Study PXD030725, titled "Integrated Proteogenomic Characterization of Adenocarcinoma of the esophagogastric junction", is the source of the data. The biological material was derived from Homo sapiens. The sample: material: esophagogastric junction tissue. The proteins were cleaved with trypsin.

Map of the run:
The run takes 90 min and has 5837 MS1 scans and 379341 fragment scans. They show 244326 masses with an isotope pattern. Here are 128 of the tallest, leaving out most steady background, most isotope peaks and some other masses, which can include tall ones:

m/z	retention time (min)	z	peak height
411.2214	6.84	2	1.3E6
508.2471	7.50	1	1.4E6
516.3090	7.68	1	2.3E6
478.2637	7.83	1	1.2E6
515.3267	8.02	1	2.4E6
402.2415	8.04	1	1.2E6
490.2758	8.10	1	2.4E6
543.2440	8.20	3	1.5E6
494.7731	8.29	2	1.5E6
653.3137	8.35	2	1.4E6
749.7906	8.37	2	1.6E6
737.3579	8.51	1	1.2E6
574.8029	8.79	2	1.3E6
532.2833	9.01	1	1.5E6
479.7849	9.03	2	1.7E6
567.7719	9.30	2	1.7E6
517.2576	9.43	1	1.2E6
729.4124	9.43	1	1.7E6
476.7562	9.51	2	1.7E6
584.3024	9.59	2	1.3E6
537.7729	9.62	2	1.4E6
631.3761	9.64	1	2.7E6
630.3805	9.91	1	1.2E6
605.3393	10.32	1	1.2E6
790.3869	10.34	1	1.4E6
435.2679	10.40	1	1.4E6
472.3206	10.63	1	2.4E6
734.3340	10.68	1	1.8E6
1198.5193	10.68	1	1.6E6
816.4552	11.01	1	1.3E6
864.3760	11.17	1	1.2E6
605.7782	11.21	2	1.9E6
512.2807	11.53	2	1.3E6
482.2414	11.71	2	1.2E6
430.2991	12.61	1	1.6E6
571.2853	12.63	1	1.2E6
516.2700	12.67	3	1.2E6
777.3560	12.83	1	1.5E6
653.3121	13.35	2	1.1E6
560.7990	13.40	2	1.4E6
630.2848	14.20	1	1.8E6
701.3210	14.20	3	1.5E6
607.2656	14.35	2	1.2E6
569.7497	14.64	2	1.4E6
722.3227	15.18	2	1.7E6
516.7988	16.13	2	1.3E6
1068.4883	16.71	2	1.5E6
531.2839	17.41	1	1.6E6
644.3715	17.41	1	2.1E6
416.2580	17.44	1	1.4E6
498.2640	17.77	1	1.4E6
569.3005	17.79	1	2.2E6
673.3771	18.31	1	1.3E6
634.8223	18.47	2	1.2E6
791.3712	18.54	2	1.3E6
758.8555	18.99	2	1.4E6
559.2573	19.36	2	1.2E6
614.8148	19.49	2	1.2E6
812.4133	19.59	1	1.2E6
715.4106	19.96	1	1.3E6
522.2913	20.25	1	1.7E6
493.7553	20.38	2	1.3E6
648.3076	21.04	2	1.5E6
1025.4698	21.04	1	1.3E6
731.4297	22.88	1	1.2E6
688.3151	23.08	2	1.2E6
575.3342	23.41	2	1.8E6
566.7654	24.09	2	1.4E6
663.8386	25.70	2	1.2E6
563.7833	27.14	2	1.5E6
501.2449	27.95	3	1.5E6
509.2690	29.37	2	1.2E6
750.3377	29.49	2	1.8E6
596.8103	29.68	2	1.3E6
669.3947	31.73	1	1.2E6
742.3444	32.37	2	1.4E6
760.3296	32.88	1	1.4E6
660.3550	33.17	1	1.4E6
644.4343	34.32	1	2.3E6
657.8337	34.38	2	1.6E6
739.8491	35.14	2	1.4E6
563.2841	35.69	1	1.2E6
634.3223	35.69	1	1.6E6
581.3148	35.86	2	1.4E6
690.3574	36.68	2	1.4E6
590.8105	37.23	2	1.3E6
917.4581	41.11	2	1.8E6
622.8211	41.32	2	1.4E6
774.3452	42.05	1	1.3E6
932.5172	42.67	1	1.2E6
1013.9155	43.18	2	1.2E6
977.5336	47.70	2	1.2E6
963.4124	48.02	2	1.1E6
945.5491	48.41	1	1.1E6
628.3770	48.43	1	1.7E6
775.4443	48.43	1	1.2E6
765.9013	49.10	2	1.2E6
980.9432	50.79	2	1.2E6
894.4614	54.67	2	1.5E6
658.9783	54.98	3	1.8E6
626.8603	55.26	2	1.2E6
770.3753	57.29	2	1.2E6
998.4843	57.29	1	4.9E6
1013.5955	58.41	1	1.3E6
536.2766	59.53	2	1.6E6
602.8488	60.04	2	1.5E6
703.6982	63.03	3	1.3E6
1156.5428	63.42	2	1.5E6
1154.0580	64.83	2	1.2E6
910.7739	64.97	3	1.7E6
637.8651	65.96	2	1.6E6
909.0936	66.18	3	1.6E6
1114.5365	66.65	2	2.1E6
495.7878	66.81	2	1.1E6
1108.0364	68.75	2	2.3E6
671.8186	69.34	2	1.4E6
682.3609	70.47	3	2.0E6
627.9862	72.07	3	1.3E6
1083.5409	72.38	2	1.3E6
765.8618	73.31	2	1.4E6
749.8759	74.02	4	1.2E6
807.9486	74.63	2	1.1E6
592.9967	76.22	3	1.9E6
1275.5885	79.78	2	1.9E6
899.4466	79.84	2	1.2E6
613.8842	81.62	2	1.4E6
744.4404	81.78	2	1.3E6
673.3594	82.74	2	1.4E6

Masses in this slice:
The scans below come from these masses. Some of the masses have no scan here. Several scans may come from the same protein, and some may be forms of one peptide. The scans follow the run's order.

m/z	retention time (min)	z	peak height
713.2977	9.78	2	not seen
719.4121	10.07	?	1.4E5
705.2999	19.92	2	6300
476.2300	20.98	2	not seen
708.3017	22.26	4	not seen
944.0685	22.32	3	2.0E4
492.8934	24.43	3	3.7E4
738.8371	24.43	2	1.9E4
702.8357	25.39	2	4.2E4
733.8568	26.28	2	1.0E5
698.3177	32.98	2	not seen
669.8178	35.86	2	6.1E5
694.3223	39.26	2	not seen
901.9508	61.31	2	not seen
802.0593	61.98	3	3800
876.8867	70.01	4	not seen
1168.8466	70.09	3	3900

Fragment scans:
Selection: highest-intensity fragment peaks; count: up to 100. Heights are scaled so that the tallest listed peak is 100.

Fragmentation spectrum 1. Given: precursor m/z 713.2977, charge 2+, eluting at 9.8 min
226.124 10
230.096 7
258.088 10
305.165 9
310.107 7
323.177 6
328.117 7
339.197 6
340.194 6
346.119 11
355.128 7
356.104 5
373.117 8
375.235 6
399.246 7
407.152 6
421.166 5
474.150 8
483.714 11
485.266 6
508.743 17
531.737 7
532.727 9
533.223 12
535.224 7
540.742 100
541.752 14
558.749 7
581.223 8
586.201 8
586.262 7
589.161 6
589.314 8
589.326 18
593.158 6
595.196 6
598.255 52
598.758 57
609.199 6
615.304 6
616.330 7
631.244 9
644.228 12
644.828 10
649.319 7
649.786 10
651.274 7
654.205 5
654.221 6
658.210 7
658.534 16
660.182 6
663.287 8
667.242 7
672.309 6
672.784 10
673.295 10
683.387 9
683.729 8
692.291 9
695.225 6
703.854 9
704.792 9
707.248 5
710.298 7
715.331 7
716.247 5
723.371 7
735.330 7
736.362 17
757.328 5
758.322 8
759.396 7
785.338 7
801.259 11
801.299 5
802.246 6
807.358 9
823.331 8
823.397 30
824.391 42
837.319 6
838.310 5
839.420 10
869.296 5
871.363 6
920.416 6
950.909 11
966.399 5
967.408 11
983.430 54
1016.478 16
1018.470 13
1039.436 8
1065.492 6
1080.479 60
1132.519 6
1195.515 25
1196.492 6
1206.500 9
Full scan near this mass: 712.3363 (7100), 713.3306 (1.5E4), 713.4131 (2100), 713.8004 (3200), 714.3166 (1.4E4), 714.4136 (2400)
Suggested sequence: ETDPC[+57.0215]SM[+15.9949]SQLNK
Estimated probability: 99%
Peak labels: y9++ at 540.742, y9 at 1080.479, y10++ isotope at 598.758, y8 at 983.430, y10++ at 598.255, y7 at 823.397, y10 at 1195.515, y5 at 589.326, y9-CH4SO++ at 508.743, y6 at 736.362, y9-CH4SO at 1016.478, b3 at 346.119, precursor-NH3++ at 704.792, int(DPC[+57.0215]) at 373.117, y9-H2O++ at 531.737, b3-H2O at 328.117, y7-CH4SO at 759.396, y4-NH3 at 485.266, int(PC[+57.0215]SM[+15.9949]SQ) at 707.248, y8-NH3 at 966.399

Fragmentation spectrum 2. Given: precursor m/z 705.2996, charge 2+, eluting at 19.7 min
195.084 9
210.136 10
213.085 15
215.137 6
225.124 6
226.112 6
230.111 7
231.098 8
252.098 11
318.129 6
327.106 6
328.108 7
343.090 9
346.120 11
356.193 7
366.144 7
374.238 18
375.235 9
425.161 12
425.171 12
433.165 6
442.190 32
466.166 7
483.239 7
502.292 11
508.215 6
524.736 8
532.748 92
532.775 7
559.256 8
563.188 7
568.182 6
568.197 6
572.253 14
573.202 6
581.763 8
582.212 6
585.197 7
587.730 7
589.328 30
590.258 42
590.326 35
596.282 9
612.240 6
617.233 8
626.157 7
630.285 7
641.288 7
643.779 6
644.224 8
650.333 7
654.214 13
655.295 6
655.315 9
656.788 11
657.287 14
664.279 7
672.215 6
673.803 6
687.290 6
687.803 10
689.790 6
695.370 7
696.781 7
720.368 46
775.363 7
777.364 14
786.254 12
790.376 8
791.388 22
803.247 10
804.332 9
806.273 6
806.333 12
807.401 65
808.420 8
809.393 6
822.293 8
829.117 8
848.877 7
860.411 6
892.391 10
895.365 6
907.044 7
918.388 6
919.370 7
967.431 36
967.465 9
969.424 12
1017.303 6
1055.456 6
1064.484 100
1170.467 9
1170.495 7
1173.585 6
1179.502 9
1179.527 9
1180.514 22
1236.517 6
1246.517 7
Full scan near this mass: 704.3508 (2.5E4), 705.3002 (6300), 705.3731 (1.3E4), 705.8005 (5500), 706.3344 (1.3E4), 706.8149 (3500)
Against scan 1, this peptide measures about 16.00 Da lighter. Shared peaks include that scan's b3 and y5. Moved by the same mass, divided by the ion's charge: that scan's y6 to 720.368, y7 to 807.401, y8 to 967.431, y9 to 1064.484, y9++ to 532.748.
Suggested sequence: ETDPC[+57.0215]SMSQLNK
Estimated probability: 99%
Peak labels: y9 at 1064.484, y9++ at 532.748, y7 at 807.401, y6 at 720.368, y10++ at 590.258, y8 at 967.431, y5 at 589.328, y3 at 374.238, b2-H2O at 213.085, b3 at 346.120, y4 at 502.292, y10 at 1179.502, y7-NH3 at 790.376, b2 at 231.098, int(QLN) at 356.193, b5-H2O at 585.197, a3 at 318.129

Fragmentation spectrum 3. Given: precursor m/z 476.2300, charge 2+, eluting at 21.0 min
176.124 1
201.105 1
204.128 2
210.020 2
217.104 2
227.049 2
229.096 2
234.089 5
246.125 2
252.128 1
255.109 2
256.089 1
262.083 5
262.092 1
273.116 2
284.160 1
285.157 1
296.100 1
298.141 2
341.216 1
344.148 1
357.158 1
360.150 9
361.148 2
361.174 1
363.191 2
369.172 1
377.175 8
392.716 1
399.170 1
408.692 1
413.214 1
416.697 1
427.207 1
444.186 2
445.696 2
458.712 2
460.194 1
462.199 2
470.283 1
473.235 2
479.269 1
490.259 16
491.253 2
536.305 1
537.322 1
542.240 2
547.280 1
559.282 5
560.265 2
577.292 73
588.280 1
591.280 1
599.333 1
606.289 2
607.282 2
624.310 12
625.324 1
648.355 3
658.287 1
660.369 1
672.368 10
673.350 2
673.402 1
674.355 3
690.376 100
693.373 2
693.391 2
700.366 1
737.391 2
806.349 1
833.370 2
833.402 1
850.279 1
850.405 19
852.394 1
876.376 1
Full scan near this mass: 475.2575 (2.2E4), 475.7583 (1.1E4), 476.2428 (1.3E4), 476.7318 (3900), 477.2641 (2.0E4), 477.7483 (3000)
Suggested sequence: TC[+57.0215]LSLSDR
Estimated probability: 99%
Peak labels: y6 at 690.376, y5 at 577.292, y7 at 850.405, y4 at 490.259, y6-H2O at 672.368, y3-NH3 at 360.150, y3 at 377.175, y5-H2O at 559.282, b2 at 262.083, a2 at 234.089, y6-NH3 at 673.350, b4 at 462.199, y2-NH3 at 273.116, y5-NH3 at 560.265, b4-H2O at 444.186, y4-NH3 at 473.235, y7-NH3 at 833.370, b3-H2O at 357.158, y7-H2O++ at 416.697

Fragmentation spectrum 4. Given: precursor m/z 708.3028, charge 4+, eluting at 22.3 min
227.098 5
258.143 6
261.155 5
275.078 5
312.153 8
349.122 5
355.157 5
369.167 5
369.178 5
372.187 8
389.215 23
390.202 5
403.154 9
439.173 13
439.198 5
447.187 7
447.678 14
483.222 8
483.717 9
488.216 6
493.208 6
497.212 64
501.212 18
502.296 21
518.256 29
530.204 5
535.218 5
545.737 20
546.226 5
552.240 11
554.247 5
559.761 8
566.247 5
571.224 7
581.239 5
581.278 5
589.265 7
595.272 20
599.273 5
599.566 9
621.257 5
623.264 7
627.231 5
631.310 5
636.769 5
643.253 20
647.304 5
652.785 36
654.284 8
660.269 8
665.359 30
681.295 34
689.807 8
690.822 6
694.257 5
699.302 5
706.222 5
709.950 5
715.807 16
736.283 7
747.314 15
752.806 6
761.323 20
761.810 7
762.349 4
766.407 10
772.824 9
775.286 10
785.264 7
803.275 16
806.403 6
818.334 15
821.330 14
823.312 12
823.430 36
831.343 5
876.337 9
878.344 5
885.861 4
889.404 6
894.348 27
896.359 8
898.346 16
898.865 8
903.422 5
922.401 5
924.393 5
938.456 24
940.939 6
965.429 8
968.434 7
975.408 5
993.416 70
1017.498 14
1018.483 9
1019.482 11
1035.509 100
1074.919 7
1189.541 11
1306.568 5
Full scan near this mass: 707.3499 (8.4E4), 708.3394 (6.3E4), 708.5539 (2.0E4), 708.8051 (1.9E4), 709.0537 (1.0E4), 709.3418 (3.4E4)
Suggested sequence: ATEC[+57.0215]HHSAVPVDGC[+57.0215]NC[+57.0215]PDGTYLNQK
Estimated probability: 99%
Peak labels: y9 at 1035.509, b9 at 993.416, b9++ at 497.212, b12++ at 652.785, y7 at 823.430, b13++ at 681.295, y5 at 665.359, y9++ at 518.256, b8 at 894.348, y8 at 938.456, y3 at 389.215, y4 at 502.296, int(PVDGC[+57.0215]N) at 643.253, b11++ at 595.272, b10++ at 545.737, b16++ at 898.346, b15++ at 818.334, y9-H2O at 1017.498, b8++ at 447.678, y14++ at 821.330, b7 at 823.312, y9-NH3 isotope at 1019.482, b11 at 1189.541, y6 at 766.407, b7-H2O++ at 403.154, y9-NH3 at 1018.483, b8-H2O at 876.337, y3-NH3 at 372.187, int(PVD) at 312.153, y10-H2O++ at 589.265, b6 at 736.283, y2-NH3 at 258.143, y7-NH3 at 806.403, int(PDGTYL) at 647.304, int(PVDG) at 369.178, int(C[+57.0215]N) at 275.078, b9-H2O at 975.408

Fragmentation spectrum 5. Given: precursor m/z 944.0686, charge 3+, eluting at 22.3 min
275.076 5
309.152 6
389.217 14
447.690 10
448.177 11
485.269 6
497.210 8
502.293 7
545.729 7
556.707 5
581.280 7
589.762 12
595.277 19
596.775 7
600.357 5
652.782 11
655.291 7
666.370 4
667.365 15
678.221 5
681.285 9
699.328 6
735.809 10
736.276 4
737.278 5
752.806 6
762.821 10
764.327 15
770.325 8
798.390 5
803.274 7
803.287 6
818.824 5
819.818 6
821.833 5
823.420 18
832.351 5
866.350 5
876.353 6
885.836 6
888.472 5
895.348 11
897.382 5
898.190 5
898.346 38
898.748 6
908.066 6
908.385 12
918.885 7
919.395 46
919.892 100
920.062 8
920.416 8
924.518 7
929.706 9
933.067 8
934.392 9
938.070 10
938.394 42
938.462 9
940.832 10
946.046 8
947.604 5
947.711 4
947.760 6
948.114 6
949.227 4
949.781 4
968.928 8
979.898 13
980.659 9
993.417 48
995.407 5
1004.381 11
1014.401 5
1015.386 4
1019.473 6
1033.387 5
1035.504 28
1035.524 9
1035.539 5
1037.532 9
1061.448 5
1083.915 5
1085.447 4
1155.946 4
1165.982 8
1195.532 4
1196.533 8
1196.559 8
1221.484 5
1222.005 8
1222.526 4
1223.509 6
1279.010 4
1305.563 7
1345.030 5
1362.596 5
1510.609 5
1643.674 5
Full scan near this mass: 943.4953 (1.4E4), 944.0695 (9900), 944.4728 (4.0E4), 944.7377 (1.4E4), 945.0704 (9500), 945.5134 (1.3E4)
The same neutral mass as scan 4, at another charge and at about the same time. The peaks in common include scan 4's b12++, b13++, b16++, y3, y4, y7, y8 and y9.
Suggested sequence: ATEC[+57.0215]HHSAVPVDGC[+57.0215]NC[+57.0215]PDGTYLNQK
Estimated probability: 99%
Peak labels: b9 at 993.417, y16++ at 919.395, precursor-NH3+++ at 938.394, b16++ at 898.346, y9 at 1035.504, b11++ at 595.277, y7 at 823.420, y3 at 389.217, y10-NH3++ at 589.762, b18++ at 1004.381, b12++ at 652.782, precursor-H2O+++ at 938.070, b13++ at 681.285, y8 at 938.462, y17++ at 968.928, b9++ at 497.210, b10++ at 545.729, y11++ at 655.291, y4 at 502.293, y4-NH3 at 485.269, b8-H2O at 876.353, b22++ at 1221.484, b21-H2O++ at 1155.946, y10 at 1195.532, b6 at 736.276

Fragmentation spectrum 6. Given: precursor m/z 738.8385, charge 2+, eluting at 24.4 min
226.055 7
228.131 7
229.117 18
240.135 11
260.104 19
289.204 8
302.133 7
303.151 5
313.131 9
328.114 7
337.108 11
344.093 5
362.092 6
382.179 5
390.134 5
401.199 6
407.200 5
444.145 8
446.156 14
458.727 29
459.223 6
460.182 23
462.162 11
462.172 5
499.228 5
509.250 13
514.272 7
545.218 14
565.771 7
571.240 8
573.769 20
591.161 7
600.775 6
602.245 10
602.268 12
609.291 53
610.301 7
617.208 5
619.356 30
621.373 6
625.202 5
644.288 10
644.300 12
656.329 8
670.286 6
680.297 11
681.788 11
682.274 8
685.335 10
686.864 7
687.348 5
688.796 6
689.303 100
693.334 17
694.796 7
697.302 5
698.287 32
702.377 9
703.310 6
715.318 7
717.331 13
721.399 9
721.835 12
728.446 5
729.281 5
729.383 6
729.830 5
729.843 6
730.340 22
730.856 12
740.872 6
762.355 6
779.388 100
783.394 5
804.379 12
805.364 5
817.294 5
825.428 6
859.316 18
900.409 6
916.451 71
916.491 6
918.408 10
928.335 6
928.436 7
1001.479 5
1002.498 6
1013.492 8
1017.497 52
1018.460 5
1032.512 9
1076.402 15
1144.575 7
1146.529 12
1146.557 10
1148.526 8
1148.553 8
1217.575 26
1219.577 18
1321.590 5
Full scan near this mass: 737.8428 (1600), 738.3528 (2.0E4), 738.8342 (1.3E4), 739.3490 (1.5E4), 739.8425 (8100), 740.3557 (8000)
Suggested sequence: VC[+57.0215]AETHC[+57.0215]SMLLR
Estimated probability: 99%
Peak labels: y6 at 779.388, y11++ at 689.303, y7 at 916.451, y10++ at 609.291, y8 at 1017.497, b6 at 698.287, y5 at 619.356, y7++ at 458.727, y10 at 1217.575, b4 at 460.182, precursor-NH3++ at 730.340, y9++ at 573.769, b2 at 260.104, b9 at 1076.402, y8++ at 509.250, y9 at 1146.529, int(C[+57.0215]AET) at 462.162, y11-H2O++ at 680.297, b3-H2O at 313.131, int(AET) at 302.133, y10-NH3++ at 600.775, y6-NH3 at 762.355, a3 at 303.151, precursor-H2O++ at 729.830

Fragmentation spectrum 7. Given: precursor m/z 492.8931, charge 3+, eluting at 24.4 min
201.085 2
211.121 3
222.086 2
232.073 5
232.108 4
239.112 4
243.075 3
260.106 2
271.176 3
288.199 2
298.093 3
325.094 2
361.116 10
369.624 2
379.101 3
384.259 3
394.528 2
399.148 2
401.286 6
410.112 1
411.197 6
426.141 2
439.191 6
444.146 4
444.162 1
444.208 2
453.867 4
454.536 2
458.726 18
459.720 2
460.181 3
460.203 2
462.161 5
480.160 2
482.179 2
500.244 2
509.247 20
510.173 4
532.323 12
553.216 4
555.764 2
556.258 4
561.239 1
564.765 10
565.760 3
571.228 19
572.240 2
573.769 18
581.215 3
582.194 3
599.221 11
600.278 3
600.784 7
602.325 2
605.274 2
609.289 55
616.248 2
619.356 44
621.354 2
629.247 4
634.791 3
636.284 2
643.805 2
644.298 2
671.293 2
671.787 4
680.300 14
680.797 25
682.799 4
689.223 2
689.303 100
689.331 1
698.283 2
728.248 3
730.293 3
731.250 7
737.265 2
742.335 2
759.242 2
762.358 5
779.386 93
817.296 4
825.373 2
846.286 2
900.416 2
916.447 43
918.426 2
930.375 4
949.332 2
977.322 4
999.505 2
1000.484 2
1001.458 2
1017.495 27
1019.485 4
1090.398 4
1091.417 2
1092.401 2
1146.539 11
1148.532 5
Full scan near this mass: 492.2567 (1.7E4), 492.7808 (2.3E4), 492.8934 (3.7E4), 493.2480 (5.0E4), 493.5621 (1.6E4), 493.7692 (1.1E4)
The same neutral mass as scan 6, at another charge and at about the same time. The peaks in common include scan 6's y7, y7++, y8, y8++, y9, y9++, y10++ and y11++.
Suggested sequence: VC[+57.0215]AETHC[+57.0215]SMLLR
Estimated probability: 99%
Peak labels: y11++ at 689.303, y6 at 779.386, y10++ at 609.289, y5 at 619.356, y7 at 916.447, y8 at 1017.495, y11-NH3++ at 680.797, y8++ at 509.247, y9++ at 573.769, y7++ at 458.726, y11-H2O++ at 680.300, y4 at 532.323, y9 at 1146.539, y9-H2O++ at 564.765, int(C[+57.0215]AE) at 361.116, y10-NH3++ at 600.784, y3 at 401.286, int(AETH) at 439.191, y6-NH3 at 762.358, int(C[+57.0215]A) at 232.073, int(C[+57.0215]AET) at 462.161, int(TH) at 239.112, a2 at 232.108, y3-NH3 at 384.259, b4 at 460.181, y2-NH3 at 271.176, y10-H2O++ at 600.278, int(HC[+57.0215]) at 298.093, y8-NH3 at 1000.484, y5-NH3 at 602.325, b2 at 260.106, y8-H2O++ at 500.244, y2 at 288.199, int(AE) at 201.085, b6 at 698.283, b5 at 561.239

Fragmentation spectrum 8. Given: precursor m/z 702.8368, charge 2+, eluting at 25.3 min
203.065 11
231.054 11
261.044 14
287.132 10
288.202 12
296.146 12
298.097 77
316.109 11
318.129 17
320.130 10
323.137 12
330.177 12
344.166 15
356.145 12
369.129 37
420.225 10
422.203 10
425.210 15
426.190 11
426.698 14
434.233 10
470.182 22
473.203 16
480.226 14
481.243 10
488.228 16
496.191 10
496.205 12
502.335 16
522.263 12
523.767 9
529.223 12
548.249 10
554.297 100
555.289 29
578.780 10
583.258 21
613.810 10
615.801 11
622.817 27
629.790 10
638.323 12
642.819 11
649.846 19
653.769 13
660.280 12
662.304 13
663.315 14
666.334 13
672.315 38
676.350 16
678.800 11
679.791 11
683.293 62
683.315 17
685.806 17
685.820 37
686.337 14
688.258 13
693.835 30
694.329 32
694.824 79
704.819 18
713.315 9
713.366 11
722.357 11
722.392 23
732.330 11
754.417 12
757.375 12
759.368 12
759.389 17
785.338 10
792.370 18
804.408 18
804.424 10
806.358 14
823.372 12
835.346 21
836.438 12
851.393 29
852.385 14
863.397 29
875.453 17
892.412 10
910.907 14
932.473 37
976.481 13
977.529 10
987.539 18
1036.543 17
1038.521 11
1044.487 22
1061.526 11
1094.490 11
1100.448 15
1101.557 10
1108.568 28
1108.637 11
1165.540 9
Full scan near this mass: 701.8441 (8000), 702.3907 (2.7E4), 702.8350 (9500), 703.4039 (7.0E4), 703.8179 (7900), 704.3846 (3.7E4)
Suggested sequence: C[+57.0215]HATVNPAPFYK
Estimated probability: 99%
Peak labels: y4 at 554.297, b2 at 298.097, b6 at 683.293, b3 at 369.129, precursor-NH3++ at 694.329, precursor-H2O++ at 693.835, b8 at 851.393, y11++ at 622.817, y6 at 722.392, b4 at 470.182, y9 at 1036.543, y7 at 836.438, b8++ at 426.190, b11++ at 629.790, y11-H2O++ at 613.810, b10++ at 548.249
Likely co-fragmented peptide: DDLQGAQSEIEAK/2 at m/z 702.34, with b5 at 529.223, y6 at 676.350, y7 at 804.408, y9 at 932.473

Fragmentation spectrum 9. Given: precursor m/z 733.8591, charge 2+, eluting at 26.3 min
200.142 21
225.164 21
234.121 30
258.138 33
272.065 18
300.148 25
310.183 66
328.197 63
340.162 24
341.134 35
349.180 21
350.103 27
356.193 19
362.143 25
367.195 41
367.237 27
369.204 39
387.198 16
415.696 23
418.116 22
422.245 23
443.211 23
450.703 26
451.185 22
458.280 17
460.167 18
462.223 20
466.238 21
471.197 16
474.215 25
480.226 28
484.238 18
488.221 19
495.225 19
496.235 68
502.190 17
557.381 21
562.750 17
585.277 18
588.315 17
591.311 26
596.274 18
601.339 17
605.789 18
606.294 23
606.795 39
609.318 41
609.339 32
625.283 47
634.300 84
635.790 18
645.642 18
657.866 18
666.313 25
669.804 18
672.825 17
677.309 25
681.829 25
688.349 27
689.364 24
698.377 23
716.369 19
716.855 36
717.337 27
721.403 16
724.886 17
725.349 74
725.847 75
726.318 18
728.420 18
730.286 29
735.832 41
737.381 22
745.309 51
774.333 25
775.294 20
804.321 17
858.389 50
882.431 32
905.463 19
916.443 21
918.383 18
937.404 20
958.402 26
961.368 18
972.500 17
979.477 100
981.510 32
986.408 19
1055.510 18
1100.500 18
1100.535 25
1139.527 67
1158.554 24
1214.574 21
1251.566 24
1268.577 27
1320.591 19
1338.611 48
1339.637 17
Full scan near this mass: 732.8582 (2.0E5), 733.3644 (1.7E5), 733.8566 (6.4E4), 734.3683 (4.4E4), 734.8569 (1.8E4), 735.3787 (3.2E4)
Suggested sequence: KAQC[+57.0215]PC[+57.0215]ILEGYK
Estimated probability: 99%
Peak labels: y8 at 979.477, y10++ at 634.300, precursor-NH3++ isotope at 725.847, precursor-NH3++ at 725.349, y4 at 496.235, y9 at 1139.527, b3-H2O at 310.183, b3 at 328.197, b6 at 745.309, b7 at 858.389, y11 at 1338.611, y10-H2O++ at 625.283, y3 at 367.195, y5 at 609.318, y7 at 882.431, y5-H2O at 591.311, b9 at 1100.535, int(C[+57.0215]PC[+57.0215]) at 418.116, b2 at 200.142, b4 at 488.221, b11 at 1320.591, y11++ at 669.804, b5 at 585.277, b4-NH3 at 471.197

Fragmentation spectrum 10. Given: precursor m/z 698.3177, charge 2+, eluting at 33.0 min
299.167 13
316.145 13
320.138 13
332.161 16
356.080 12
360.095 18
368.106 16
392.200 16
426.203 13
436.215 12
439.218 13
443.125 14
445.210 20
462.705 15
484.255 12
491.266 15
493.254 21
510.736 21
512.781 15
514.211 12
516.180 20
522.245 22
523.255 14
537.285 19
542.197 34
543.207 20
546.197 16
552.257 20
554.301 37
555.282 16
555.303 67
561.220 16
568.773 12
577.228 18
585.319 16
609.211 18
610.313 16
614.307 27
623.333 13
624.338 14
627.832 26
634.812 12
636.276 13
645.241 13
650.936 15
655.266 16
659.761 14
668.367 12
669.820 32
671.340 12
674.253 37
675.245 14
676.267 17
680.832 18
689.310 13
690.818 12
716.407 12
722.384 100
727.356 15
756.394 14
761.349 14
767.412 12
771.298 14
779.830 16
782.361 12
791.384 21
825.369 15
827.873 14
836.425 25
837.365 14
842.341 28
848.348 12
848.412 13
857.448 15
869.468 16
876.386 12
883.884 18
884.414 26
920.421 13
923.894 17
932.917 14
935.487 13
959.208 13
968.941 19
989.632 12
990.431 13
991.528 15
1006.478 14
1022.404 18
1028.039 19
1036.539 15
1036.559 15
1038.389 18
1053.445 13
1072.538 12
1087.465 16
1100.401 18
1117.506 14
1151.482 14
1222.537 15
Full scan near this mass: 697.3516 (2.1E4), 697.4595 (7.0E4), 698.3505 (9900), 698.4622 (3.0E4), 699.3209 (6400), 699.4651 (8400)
Compared with scan 8, the neutral mass is about 9.04 Da lighter. The peaks in common include that scan's y6, y7 and y9. Moved by the same mass: that scan's b3 to 360.095, b6 to 674.253, b8 to 842.341.
Suggested sequence: C[+47.9847]HATVNPAPFYK
Estimated probability: 85%
Peak labels: y6 at 722.384, b6 at 674.253, b5-H2O at 542.197, b8 at 842.341, y11-NH3++ at 614.307, y7 at 836.425, b3 at 360.095, y9 at 1036.539, b7 at 771.298, precursor-H2O++ at 689.310, y8 at 935.487

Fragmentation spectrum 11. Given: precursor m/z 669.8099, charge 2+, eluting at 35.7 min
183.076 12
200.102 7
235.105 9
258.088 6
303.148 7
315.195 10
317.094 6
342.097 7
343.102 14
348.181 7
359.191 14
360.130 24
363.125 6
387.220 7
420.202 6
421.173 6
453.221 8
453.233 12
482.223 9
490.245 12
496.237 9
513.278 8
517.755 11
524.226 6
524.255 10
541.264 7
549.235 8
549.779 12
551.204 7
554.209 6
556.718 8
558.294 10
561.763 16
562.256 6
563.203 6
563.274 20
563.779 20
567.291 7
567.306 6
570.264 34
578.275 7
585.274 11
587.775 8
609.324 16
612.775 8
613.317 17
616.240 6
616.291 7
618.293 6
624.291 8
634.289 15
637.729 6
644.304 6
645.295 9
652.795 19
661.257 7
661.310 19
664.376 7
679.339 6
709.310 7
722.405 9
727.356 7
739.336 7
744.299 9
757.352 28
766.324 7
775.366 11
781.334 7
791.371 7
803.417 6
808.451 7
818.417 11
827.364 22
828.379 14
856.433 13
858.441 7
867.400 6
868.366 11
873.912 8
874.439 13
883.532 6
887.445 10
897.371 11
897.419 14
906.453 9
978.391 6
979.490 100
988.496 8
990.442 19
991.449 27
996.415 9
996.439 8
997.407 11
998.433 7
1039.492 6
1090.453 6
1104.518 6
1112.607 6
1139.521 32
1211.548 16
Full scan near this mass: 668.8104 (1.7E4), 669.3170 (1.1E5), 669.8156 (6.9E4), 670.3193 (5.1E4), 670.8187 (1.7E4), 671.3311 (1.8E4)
Against scan 9, the neutral mass is about 128.10 Da lighter. Shared peaks include scan 9's y4, y5, y8, y9 and y10++. Moved by the same mass: that scan's b3 to 200.102 (b2 here), b4 to 360.130 (b3 here).
Suggested sequence: AQC[+57.0215]PC[+57.0215]ILEGYK
Estimated probability: 99%
Peak labels: y8 at 979.490, y9++ at 570.264, y9 at 1139.521, b3 at 360.130, precursor-NH3++ at 661.310, y5 at 609.324, y10++ at 634.289, b3-NH3 at 343.102, b2-NH3 at 183.076, y8++ at 490.245, y4 at 496.237, y6 at 722.405, b2 at 200.102

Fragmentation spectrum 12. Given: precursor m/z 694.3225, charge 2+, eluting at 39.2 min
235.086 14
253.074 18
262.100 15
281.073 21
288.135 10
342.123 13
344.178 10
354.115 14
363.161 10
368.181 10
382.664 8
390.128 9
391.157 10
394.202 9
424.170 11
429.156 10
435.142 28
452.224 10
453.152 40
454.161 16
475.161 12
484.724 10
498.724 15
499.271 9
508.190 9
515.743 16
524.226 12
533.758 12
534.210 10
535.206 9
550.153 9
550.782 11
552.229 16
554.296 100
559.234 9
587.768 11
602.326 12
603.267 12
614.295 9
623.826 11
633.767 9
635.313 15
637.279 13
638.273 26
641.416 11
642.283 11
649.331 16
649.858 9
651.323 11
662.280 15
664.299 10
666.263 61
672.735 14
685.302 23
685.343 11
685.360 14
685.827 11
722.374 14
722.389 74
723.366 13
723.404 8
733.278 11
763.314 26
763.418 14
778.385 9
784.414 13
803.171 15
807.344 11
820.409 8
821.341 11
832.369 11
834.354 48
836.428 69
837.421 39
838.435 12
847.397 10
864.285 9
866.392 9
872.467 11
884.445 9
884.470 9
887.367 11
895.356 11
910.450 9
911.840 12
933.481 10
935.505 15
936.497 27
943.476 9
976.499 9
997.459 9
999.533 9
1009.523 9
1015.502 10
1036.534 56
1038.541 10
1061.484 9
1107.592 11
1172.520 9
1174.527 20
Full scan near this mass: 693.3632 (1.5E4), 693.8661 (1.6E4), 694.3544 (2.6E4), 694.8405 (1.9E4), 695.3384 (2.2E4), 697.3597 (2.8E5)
Against scan 8, the neutral mass is about 17.03 Da lighter. The peaks in common include that scan's y4, y6, y7 and y9. Moved by the same mass: that scan's b2 to 281.073, b4 to 453.152, b6 to 666.263, b8 to 834.354.
Suggested sequence: C[+39.9949]HATVNPAPFYK
Estimated probability: 75%
Peak labels: y4 at 554.296, y6 at 722.389, y7 at 836.428, b6 at 666.263, y9 at 1036.534, b8 at 834.354, b4 at 453.152, b4-H2O at 435.142, b7 at 763.314, a6 at 638.273, b2 at 281.073, a2 at 253.074, b5 at 552.229, y8 at 935.505, a5 at 524.226, precursor-NH3++ at 685.827, y10 at 1107.592, b5-H2O at 534.210

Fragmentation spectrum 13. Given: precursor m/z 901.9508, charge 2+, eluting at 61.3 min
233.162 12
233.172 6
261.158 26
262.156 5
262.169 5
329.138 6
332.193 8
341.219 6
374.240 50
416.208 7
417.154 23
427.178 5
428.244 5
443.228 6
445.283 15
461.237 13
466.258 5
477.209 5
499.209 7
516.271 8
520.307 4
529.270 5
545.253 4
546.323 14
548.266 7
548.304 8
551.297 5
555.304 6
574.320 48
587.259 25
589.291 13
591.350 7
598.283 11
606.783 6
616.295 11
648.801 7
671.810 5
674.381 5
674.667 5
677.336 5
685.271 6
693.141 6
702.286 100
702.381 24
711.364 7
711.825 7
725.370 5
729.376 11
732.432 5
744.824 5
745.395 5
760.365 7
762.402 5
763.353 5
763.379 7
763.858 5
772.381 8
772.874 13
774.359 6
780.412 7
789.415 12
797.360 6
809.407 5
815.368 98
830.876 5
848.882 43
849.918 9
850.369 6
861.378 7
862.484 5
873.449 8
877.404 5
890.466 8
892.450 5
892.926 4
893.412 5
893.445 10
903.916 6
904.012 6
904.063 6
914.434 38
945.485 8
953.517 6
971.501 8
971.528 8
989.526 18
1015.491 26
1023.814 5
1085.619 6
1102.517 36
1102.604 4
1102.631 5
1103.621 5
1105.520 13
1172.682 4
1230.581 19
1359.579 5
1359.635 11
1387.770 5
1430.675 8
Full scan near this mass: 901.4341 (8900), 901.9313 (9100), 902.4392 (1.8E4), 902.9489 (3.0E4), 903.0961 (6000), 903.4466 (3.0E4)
Suggested sequence: FILAEQSTVINGITC[+57.0215]H
Estimated probability: 99%
Peak labels: b3 at 374.240, b5 at 574.320, b2 at 261.158, y5 at 587.259, b6 at 702.381, y3 at 417.154, b9 at 989.526, b4 at 445.283, a5 at 546.323, b7 at 789.415, a2 at 233.162, precursor-NH3++ at 893.445, b8-NH3 at 873.449, b8 at 890.466, b9-H2O at 971.528, b7-NH3 at 772.381, y14-NH3++ at 763.379, y7-NH3 at 797.360, y11-NH3++ at 606.783, a6 at 674.381, b10 at 1102.604

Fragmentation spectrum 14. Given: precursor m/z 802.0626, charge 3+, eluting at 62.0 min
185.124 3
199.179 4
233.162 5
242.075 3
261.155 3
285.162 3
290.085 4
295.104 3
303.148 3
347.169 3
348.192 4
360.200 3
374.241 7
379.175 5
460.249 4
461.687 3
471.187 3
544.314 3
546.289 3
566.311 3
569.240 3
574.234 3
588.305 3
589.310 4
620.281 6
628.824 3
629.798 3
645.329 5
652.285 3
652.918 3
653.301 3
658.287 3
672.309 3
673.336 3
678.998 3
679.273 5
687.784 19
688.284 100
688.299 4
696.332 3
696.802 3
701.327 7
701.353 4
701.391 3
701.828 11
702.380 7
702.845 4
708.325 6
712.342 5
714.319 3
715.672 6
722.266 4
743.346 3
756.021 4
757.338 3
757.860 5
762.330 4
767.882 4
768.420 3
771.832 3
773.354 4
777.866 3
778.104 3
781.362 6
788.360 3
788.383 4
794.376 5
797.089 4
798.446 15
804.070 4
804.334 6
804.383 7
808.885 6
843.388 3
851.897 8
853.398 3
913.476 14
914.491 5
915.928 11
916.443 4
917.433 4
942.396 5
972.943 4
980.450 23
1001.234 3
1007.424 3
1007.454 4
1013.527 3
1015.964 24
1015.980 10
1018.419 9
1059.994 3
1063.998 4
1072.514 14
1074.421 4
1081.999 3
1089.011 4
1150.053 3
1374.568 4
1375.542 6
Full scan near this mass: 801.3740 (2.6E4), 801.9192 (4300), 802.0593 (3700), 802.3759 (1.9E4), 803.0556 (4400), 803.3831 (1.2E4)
Relative to scan 13, the neutral mass is about 601.28 Da heavier. The peaks in common include that scan's b2, b3 and b6. Shifted by that mass: that scan's y3 to 1018.419 (y8 here).
Suggested sequence: FILAEQSTVINGITC[+57.0215]HC[+57.0215]IN[+0.9840]GR
Estimated probability: 90%
Peak labels: y17++ at 980.450, y19++ at 1072.514, y16++ at 915.928, y18++ at 1015.980, y8 at 1018.419, y15++ at 851.897, b6 at 702.380, b3 at 374.241, y12++ at 708.325, y5 at 620.281, a2 at 233.162, y6++ at 379.175, y13++ at 757.860, y18-NH3++ at 1007.454, y19-NH3++ at 1063.998, y4 at 460.249, y6 at 757.338, b2 at 261.155, y15-NH3++ at 843.388, y3 at 347.169

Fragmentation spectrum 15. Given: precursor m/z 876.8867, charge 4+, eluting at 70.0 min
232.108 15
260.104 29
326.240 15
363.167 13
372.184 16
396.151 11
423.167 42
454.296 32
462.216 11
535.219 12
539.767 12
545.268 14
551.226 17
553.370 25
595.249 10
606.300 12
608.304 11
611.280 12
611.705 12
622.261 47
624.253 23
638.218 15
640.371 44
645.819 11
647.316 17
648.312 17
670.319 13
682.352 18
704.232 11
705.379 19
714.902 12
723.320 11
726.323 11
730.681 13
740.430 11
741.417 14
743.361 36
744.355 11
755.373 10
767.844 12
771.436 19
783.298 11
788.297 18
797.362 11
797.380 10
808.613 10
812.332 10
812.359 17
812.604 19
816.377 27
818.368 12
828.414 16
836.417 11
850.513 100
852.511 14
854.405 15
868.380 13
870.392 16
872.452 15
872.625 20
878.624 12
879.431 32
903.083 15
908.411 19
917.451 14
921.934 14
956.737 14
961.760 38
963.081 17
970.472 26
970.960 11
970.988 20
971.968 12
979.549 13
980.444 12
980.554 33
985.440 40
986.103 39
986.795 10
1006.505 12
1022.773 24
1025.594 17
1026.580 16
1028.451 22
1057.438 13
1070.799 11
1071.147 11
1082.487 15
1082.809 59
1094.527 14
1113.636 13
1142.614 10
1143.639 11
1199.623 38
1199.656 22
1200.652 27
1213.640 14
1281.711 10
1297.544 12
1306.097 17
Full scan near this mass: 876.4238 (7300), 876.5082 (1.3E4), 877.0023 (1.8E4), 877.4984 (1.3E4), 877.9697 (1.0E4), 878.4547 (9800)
Suggested sequence: C[+57.0215]VYQAC[+57.0215]NYEETFPHIC[+57.0215]AALGDYVHAC[+57.0215]SLR
Estimated probability: 90%
Peak labels: b5 at 622.261, b3 at 423.167, y25+++ at 985.440, y24+++ at 961.760, y6 at 743.361, b2 at 260.104, y17++ at 970.472, precursor-NH3++++ at 872.625, y23+++ at 908.411, b4 at 551.226, y17+++ at 647.316, y6++ at 372.184, y22+++ at 870.392, y27+++ at 1082.487, a2 at 232.108, y19++ at 1094.527, y16++ at 921.934, int(YQA) at 363.167, y5 at 606.300, y11++ at 645.819, y6-NH3 at 726.323
Likely co-fragmented peptide: VLIQVGYEPLPPTIGR/2 at m/z 876.51, with b3 at 326.240, b5 at 553.370, y8 at 850.513, y9 at 979.549, y10 at 1142.614

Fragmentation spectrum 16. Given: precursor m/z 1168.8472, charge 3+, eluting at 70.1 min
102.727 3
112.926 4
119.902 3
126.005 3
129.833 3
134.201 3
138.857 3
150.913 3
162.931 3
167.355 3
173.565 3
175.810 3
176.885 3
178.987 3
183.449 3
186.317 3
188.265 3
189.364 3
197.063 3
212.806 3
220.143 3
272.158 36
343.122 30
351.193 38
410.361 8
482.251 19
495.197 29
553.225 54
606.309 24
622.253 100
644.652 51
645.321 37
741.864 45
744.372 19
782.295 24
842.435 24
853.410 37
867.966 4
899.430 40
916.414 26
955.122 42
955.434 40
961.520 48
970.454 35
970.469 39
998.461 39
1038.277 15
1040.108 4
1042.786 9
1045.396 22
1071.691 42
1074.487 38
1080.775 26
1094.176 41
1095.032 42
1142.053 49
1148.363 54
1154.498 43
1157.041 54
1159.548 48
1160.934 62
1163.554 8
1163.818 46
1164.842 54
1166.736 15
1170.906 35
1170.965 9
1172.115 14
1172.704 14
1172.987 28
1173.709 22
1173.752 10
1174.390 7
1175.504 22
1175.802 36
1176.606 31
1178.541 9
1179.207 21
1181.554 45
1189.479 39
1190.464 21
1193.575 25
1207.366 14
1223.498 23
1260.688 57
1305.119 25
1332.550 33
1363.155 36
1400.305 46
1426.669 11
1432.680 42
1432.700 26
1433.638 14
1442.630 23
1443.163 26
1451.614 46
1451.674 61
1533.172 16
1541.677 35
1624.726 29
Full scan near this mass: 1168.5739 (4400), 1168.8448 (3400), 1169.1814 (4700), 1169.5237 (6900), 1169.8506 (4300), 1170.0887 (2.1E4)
The same neutral mass as scan 15, at another charge and at about the same time. The peaks in common include scan 15's b5, y5 and y17++.
Suggested sequence: C[+57.0215]VYQAC[+57.0215]NYEETFPHIC[+57.0215]AALGDYVHAC[+57.0215]SLR
Estimated probability: 90%
Peak labels: b5 at 622.253, y10-H2O at 1159.548, y17++ at 970.469, y15++ at 853.410, y26++ at 1541.677, y13 at 1432.700, y22++ at 1305.119, y5 at 606.309, b6 at 782.295, y7 at 842.435, y26-NH3++ at 1533.172, y24-NH3++ at 1433.638

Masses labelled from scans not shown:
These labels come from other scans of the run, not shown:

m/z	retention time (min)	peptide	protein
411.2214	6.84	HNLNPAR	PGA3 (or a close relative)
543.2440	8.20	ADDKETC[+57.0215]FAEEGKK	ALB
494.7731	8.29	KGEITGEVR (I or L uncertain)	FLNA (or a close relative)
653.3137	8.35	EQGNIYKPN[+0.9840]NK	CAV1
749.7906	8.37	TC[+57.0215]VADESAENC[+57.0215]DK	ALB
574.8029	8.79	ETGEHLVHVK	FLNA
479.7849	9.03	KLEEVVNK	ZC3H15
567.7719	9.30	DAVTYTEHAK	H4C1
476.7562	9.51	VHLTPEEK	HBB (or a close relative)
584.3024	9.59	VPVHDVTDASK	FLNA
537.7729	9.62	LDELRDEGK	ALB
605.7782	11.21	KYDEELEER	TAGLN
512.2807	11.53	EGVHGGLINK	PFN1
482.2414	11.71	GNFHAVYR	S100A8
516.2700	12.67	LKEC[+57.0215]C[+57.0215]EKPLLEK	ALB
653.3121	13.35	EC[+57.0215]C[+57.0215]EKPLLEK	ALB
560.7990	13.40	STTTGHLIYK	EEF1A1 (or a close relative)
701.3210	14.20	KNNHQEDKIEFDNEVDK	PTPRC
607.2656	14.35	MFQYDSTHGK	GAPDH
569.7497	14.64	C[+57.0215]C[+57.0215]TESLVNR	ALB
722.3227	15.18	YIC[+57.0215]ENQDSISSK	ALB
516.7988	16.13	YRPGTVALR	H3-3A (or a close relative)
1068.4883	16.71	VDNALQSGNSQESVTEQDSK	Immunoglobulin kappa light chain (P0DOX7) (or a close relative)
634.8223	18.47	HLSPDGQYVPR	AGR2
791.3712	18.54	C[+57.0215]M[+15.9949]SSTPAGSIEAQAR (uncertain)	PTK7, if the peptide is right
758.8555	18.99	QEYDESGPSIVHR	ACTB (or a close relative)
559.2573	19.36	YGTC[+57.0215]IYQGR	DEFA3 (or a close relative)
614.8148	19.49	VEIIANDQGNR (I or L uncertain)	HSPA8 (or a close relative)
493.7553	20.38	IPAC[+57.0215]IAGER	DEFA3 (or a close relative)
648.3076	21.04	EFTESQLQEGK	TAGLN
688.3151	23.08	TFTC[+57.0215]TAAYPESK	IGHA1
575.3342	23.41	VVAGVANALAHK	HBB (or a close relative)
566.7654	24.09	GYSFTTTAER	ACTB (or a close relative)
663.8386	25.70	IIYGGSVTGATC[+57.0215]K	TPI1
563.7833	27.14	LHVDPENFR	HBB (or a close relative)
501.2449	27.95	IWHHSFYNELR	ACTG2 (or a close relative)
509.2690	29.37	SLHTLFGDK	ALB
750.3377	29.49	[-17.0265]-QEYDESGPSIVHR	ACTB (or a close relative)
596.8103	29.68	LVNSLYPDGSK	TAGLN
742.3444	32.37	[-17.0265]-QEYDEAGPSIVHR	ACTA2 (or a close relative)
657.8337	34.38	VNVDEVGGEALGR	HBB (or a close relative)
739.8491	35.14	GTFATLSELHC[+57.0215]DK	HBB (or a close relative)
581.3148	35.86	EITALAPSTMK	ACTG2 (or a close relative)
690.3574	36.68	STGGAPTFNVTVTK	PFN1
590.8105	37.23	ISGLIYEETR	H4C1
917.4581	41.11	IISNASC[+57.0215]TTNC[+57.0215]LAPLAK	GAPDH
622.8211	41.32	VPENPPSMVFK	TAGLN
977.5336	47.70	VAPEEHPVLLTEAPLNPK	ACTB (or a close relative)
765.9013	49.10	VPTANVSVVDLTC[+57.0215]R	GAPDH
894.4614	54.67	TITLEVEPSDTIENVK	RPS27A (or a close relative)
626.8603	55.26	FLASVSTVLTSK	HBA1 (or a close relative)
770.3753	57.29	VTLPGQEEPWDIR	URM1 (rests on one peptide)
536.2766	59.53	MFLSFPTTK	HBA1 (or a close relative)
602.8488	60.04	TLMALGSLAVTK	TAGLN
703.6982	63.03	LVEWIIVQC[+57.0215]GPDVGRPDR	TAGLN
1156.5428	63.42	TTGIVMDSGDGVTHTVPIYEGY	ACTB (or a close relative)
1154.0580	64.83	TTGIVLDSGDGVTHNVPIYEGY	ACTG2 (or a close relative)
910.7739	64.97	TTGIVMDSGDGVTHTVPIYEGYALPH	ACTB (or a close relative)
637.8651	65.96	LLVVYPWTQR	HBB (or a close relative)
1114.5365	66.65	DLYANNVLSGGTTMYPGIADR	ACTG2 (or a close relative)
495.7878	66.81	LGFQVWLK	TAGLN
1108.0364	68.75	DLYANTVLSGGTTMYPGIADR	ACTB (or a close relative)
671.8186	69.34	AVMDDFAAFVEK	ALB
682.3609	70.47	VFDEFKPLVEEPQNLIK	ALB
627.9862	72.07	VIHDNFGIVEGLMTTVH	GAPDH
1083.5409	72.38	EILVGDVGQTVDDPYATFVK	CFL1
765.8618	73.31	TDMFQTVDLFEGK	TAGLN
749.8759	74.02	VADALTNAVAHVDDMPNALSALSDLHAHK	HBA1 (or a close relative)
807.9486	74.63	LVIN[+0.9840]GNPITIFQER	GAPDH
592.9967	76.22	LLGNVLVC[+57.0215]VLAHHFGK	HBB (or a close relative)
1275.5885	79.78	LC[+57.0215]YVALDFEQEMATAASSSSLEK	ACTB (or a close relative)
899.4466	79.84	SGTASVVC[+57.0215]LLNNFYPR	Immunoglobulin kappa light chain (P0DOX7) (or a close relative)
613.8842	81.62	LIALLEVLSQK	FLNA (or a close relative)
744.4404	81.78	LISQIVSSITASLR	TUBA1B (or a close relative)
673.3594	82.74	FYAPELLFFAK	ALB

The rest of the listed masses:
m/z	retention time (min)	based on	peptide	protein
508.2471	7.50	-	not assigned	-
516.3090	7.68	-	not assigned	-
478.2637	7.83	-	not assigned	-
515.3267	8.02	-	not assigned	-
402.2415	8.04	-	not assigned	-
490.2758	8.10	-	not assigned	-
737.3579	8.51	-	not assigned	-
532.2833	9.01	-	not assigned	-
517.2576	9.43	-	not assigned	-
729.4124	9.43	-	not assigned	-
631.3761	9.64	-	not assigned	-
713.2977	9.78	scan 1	ETDPC[+57.0215]SM[+15.9949]SQLNK	MUC6
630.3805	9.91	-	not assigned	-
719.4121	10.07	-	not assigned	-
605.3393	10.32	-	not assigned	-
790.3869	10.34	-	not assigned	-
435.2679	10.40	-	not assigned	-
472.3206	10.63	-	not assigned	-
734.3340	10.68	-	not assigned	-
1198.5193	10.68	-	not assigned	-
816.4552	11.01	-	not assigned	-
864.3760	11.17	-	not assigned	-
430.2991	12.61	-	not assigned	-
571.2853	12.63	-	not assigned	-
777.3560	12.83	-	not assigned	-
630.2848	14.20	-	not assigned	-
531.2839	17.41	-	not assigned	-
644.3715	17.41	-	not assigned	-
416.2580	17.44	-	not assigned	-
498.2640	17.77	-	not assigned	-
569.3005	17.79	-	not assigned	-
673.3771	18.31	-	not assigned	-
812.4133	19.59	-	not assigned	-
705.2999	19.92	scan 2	ETDPC[+57.0215]SMSQLNK	MUC6
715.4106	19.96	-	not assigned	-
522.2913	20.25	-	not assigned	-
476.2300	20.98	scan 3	TC[+57.0215]LSLSDR	MUC6
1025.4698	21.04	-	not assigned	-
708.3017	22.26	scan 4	ATEC[+57.0215]HHSAVPVDGC[+57.0215]NC[+57.0215]PDGTYLNQK	MUC6
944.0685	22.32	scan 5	ATEC[+57.0215]HHSAVPVDGC[+57.0215]NC[+57.0215]PDGTYLNQK	MUC6
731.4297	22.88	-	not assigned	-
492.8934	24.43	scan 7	VC[+57.0215]AETHC[+57.0215]SMLLR	MUC6
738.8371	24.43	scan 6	VC[+57.0215]AETHC[+57.0215]SMLLR	MUC6
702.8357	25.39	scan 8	C[+57.0215]HATVNPAPFYK	MUC6
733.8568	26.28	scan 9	KAQC[+57.0215]PC[+57.0215]ILEGYK	MUC6
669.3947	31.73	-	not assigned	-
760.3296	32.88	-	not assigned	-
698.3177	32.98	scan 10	C[+47.9847]HATVNPAPFYK	MUC6
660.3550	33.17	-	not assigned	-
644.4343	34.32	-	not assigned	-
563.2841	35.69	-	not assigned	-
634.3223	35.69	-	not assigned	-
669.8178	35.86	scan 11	AQC[+57.0215]PC[+57.0215]ILEGYK	MUC6
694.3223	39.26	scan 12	C[+39.9949]HATVNPAPFYK (uncertain)	MUC6, if the peptide is right
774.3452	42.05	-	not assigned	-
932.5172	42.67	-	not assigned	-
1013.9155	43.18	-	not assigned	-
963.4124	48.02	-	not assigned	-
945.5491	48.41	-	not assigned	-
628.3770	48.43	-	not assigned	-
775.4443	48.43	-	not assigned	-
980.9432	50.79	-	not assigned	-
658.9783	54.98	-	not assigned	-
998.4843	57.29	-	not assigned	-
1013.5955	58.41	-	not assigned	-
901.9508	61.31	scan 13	FILAEQSTVINGITC[+57.0215]H	MUC6
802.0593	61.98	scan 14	FILAEQSTVINGITC[+57.0215]HC[+57.0215]IN[+0.9840]GR	MUC6
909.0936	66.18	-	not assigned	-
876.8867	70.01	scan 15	C[+57.0215]VYQAC[+57.0215]NYEETFPHIC[+57.0215]AALGDYVHAC[+57.0215]SLR	MUC6
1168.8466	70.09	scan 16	C[+57.0215]VYQAC[+57.0215]NYEETFPHIC[+57.0215]AALGDYVHAC[+57.0215]SLR	MUC6

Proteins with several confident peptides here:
- Scans 1, 2, 3, 4, 5, 6, 7, 8, 9, 10, 11, 13, 14, 15 and 16: 10 peptides of Mucin-6 (MUC6, Q6W4X9). These scans cover residues 574-597, 605-616, 618-646, 680-712 and 718-750 of its 2439 residues. Scan 12 may belong here too.